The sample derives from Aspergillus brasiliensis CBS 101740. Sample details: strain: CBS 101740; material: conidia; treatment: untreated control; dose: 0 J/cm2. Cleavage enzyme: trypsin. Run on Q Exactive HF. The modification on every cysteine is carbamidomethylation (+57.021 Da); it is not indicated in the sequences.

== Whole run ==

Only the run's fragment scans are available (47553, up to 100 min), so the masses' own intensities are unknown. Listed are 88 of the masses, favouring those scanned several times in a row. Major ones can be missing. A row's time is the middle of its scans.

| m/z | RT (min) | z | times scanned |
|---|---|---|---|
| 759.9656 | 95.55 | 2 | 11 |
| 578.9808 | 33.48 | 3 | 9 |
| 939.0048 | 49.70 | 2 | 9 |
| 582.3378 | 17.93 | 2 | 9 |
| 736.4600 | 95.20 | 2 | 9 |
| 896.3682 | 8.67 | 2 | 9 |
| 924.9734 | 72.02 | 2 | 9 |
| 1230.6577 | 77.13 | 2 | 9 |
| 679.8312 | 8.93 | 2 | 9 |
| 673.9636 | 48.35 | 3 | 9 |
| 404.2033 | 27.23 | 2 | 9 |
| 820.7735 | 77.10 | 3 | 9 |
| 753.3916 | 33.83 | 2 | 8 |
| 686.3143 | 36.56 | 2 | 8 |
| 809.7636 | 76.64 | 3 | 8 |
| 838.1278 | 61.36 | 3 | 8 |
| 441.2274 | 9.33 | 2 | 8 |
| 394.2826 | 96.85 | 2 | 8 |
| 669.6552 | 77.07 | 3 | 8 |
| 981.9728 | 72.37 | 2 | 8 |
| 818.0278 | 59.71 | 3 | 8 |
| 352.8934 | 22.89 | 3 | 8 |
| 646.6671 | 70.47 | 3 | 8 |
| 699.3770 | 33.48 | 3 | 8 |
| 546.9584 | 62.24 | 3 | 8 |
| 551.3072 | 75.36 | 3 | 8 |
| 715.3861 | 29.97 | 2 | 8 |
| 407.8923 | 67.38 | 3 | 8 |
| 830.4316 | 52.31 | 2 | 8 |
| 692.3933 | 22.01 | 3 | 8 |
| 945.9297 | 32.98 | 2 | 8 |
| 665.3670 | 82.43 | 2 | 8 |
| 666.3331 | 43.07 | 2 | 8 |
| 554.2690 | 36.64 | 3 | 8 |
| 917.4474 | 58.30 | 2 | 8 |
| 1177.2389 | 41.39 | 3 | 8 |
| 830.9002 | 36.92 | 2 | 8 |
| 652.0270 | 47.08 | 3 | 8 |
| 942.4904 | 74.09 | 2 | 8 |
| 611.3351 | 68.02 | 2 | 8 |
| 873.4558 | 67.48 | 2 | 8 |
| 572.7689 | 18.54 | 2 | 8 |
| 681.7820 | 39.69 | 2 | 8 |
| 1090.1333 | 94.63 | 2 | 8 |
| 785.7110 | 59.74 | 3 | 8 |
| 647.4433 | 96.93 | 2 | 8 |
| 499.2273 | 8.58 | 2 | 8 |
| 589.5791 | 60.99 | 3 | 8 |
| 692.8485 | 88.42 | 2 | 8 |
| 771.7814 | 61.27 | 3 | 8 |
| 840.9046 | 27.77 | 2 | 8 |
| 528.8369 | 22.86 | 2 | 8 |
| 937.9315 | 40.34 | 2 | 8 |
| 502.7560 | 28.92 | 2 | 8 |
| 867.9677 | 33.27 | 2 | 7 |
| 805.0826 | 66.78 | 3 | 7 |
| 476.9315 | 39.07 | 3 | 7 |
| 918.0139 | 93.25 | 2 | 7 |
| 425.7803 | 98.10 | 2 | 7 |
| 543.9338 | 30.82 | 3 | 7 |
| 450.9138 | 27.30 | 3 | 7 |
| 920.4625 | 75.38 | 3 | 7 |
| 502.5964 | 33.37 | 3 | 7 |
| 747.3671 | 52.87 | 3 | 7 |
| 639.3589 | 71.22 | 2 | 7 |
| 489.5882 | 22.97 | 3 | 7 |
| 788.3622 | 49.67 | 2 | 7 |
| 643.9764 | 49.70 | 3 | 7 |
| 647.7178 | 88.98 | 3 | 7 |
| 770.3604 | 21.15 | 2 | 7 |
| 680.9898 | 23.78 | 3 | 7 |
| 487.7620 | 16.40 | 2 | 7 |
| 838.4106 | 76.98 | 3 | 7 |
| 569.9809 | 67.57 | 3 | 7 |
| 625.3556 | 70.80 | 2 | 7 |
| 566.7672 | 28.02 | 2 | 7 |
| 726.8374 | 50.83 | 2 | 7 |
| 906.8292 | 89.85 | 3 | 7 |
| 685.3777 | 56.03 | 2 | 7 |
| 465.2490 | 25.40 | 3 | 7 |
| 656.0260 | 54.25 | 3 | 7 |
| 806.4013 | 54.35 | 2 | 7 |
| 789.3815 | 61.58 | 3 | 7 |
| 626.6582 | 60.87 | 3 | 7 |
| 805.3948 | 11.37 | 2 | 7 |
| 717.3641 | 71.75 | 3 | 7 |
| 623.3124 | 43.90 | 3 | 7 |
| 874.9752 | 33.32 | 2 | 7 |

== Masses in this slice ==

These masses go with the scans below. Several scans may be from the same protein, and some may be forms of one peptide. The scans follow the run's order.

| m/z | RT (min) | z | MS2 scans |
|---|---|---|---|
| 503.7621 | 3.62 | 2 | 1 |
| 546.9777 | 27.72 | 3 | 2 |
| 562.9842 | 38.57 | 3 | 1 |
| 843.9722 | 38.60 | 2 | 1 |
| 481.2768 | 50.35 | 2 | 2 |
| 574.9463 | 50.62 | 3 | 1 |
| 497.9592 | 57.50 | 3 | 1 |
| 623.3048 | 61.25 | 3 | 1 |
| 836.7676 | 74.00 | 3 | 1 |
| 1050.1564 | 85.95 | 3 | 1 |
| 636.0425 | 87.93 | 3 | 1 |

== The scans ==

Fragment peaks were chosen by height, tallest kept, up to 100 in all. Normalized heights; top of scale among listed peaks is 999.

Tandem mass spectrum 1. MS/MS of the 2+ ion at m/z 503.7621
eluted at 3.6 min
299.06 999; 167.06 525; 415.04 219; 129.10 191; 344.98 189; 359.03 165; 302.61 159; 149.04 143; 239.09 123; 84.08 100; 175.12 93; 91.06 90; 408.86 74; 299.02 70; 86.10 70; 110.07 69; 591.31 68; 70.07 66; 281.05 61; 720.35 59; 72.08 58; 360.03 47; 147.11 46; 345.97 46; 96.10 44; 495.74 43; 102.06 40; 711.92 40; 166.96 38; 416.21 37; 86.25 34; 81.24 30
Match: TGKESLSER
Confidence: 90%
Assignments: 175.12 (y1) | 591.31 (y5) | 720.35 (y6) | 416.21 (b4) | 84.08 (Imm-K-17) | 86.10 (Imm-L/I) | 102.06 (Imm-E)

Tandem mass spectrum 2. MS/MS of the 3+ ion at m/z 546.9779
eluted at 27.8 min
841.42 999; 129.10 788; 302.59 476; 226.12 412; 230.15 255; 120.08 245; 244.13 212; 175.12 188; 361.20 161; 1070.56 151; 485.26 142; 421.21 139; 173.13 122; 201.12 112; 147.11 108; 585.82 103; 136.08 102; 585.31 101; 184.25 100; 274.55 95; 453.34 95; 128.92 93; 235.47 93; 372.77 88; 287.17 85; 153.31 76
Match: GSVLIVTKPDQTQPR
Confidence: 90%
Assignments: 175.12 (y1) | 841.42 (y7) | 421.21 (y7^2) | 485.26 (y8^2) | 1070.56 (y9) | 585.31 (y10^2) | 244.13 (b3) | 226.12 (b3-18) | 173.13 (internal VT-28) | 201.12 (internal VT) | 230.15 (internal TK)

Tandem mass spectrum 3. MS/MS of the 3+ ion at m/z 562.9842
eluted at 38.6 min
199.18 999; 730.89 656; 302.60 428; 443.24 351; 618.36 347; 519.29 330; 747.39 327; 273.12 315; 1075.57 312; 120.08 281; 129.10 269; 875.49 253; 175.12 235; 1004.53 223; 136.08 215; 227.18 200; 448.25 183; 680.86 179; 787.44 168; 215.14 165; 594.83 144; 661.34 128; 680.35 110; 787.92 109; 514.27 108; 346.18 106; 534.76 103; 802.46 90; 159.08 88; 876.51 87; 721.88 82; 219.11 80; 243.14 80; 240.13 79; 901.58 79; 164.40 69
Match: LLTGNLAEKEVATATR
Confidence: 99%
Assignments: 175.12 (y1) | 448.25 (y4) | 519.29 (y5) | 618.36 (y6) | 747.39 (y7) | 875.49 (y8) | 1004.53 (y9) | 1075.57 (y10) | 594.83 (y11^2) | 680.35 (y13^2) | 730.89 (y14^2) | 787.44 (y15^2) | 227.18 (b2) | 721.88 (y14-18^2) | 199.18 (a2) | 159.08 (internal TG) | 215.14 (internal LT) | 273.12 (internal TGN)

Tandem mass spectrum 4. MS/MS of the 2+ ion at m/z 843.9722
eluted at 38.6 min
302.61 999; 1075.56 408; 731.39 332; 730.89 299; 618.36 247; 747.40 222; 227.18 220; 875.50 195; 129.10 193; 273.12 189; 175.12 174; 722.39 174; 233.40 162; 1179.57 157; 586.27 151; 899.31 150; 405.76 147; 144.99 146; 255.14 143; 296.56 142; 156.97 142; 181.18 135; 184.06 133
Same neutral mass as scan 3, in a different charge state and at about the same time. The peaks in common include that scan's b2, y1, y6, y7, y8, y10 and y14^2.
Match: LLTGNLAEKEVATATR
Confidence: 90%
Assignments: 175.12 (y1) | 618.36 (y6) | 747.40 (y7) | 875.50 (y8) | 1075.56 (y10) | 730.89 (y14^2) | 227.18 (b2) | 722.39 (y14-17^2) | 273.12 (internal TGN) | 731.39 (y14^2 M+1)

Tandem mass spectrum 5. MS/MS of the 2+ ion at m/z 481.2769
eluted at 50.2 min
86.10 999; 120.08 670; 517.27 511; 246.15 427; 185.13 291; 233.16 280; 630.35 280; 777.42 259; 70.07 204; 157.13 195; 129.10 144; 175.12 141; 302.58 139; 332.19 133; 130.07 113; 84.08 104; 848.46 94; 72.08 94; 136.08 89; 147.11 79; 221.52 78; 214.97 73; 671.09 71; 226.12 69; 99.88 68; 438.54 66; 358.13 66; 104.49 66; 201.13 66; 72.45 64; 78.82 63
Match: IAFIGVDAR
Confidence: 90%
Assignments: 175.12 (y1) | 246.15 (y2) | 517.27 (y5) | 630.35 (y6) | 777.42 (y7) | 848.46 (y8) | 185.13 (b2) | 332.19 (b3) | 157.13 (a2) | 72.08 (Imm-V) | 86.10 (Imm-L/I) | 120.08 (Imm-F)

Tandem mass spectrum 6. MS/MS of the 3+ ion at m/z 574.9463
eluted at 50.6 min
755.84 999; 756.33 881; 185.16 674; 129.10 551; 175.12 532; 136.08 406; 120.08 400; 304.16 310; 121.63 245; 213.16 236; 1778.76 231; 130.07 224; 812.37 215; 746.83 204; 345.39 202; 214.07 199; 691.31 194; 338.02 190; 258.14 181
Match: VIEAGRYEWWEER
Confidence: 90%
Assignments: 175.12 (y1) | 304.16 (y2) | 691.31 (y10^2) | 755.84 (y11^2) | 812.37 (y12^2) | 213.16 (b2) | 746.83 (y11-18^2) | 185.16 (a2) | 136.08 (Imm-Y)

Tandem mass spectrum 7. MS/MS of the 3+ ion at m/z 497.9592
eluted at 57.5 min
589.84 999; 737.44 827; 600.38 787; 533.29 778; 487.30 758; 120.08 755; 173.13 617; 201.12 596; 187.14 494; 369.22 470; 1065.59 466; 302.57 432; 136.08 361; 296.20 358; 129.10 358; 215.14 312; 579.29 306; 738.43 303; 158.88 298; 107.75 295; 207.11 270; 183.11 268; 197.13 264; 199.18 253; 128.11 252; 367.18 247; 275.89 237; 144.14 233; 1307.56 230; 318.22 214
Match: VTILGGDVHLAAIGR
Confidence: 90%
Assignments: 487.30 (y5) | 600.38 (y6) | 737.44 (y7) | 369.22 (y7^2) | 1065.59 (y11) | 533.29 (y11^2) | 589.84 (y12^2) | 201.12 (b2) | 183.11 (b2-18) | 296.20 (b3-18) | 173.13 (a2) | 187.14 (internal TI-28) | 197.13 (internal TI-18) | 215.14 (internal TI)

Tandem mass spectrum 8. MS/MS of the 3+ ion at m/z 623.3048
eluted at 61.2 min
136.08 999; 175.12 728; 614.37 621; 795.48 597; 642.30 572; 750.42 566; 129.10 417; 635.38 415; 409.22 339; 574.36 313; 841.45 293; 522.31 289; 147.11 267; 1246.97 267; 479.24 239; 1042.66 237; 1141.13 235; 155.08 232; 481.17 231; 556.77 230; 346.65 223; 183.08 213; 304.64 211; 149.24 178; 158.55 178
Match: HQVNYPDTYDLIFSR
Confidence: 99%
Assignments: 175.12 (y1) | 409.22 (y3) | 522.31 (y4) | 635.38 (y5) | 750.42 (y6) | 479.24 (b4) | 642.30 (b5) | 556.77 (y9-17^2) | 136.08 (Imm-Y)

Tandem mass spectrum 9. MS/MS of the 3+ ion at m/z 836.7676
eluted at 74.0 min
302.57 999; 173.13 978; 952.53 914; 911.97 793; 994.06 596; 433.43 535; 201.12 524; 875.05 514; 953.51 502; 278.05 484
Match: SLGNVVDPLDVM(+15.99)EGIQLQDLHAK with an M+1 precursor
Confidence: 55%
Assignments: 952.53 (y8) | 911.97 (y16^2) | 201.12 (b2) | 173.13 (a2)

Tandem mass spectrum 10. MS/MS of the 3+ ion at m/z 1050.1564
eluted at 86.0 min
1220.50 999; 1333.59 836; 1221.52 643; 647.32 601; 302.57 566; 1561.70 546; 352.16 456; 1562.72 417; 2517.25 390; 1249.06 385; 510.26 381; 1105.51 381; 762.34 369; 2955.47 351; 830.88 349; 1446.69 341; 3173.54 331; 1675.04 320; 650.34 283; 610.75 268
Match: FGFAGGLFNQFDGQVDLLDDLDDHYTAR with an M+2 precursor
Confidence: 90%
Assignments: 510.26 (y4) | 647.32 (y5) | 762.34 (y6) | 1105.51 (y9) | 1220.50 (y10) | 610.75 (y10^2) | 1333.59 (y11) | 1446.69 (y12) | 1561.70 (y13) | 830.88 (y14^2) | 1249.06 (y21^2) | 352.16 (b3) | 650.34 (b7)

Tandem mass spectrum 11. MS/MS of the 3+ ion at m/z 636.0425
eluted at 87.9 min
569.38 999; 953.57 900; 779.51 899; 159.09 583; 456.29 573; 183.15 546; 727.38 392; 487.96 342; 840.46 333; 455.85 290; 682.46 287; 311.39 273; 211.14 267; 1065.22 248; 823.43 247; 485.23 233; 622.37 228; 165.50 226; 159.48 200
Match: LAWLENILSSPIIAPIR
Confidence: 90%
Assignments: 456.29 (y4) | 569.38 (y5) | 682.46 (y6) | 779.51 (y7) | 953.57 (y9) | 727.38 (b6) | 840.46 (b7) | 823.43 (b7-17) | 183.15 (internal PI-28) | 211.14 (internal PI) | 159.09 (Imm-W)

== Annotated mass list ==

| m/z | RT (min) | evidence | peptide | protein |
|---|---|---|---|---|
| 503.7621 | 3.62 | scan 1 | TGKESLSER | valine--tRNA ligase (A0A1L9UJ30) |
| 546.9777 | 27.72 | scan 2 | GSVLIVTKPDQTQPR | PhoD-like phosphatase domain-containing protein (A0A1L9UR14) |
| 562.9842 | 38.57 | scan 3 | LLTGNLAEKEVATATR | valine--tRNA ligase (A0A1L9UJ30) |
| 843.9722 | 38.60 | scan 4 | LLTGNLAEKEVATATR | valine--tRNA ligase (A0A1L9UJ30) |
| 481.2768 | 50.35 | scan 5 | IAFIGVDAR | PhoD-like phosphatase domain-containing protein (A0A1L9UR14) |
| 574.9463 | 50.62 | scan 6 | VIEAGRYEWWEER | valine--tRNA ligase (A0A1L9UJ30) |
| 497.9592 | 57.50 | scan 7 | VTILGGDVHLAAIGR | PhoD-like phosphatase domain-containing protein (A0A1L9UR14) |
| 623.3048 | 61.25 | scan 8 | HQVNYPDTYDLIFSR | PhoD-like phosphatase domain-containing protein (A0A1L9UR14) |
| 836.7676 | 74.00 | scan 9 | SLGNVVDPLDVM(+15.99)EGIQLQDLHAK with an M+1 precursor (uncertain) | valine--tRNA ligase (A0A1L9UJ30), if the peptide is right |
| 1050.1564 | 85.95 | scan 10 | FGFAGGLFNQFDGQVDLLDDLDDHYTAR with an M+2 precursor | PhoD-like phosphatase domain-containing protein (A0A1L9UR14) |
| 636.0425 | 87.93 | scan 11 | LAWLENILSSPIIAPIR | PhoD-like phosphatase domain-containing protein (A0A1L9UR14) |

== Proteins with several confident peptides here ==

- Scans 1, 3, 4 and 6: 3 peptides of valine--tRNA ligase (ASPBRDRAFT_65403, A0A1L9UJ30). These scans cover residues 100-112, 676-691 and 764-772 of its 1397 residues. Scan 9 may belong here too.
- Scans 2, 5, 7, 8, 10 and 11: 6 peptides of PhoD-like phosphatase domain-containing protein (ASPBRDRAFT_54107, A0A1L9UR14). These scans cover residues 47-61, 369-377, 383-397, 425-441, 447-474 and 498-512 of its 722 residues.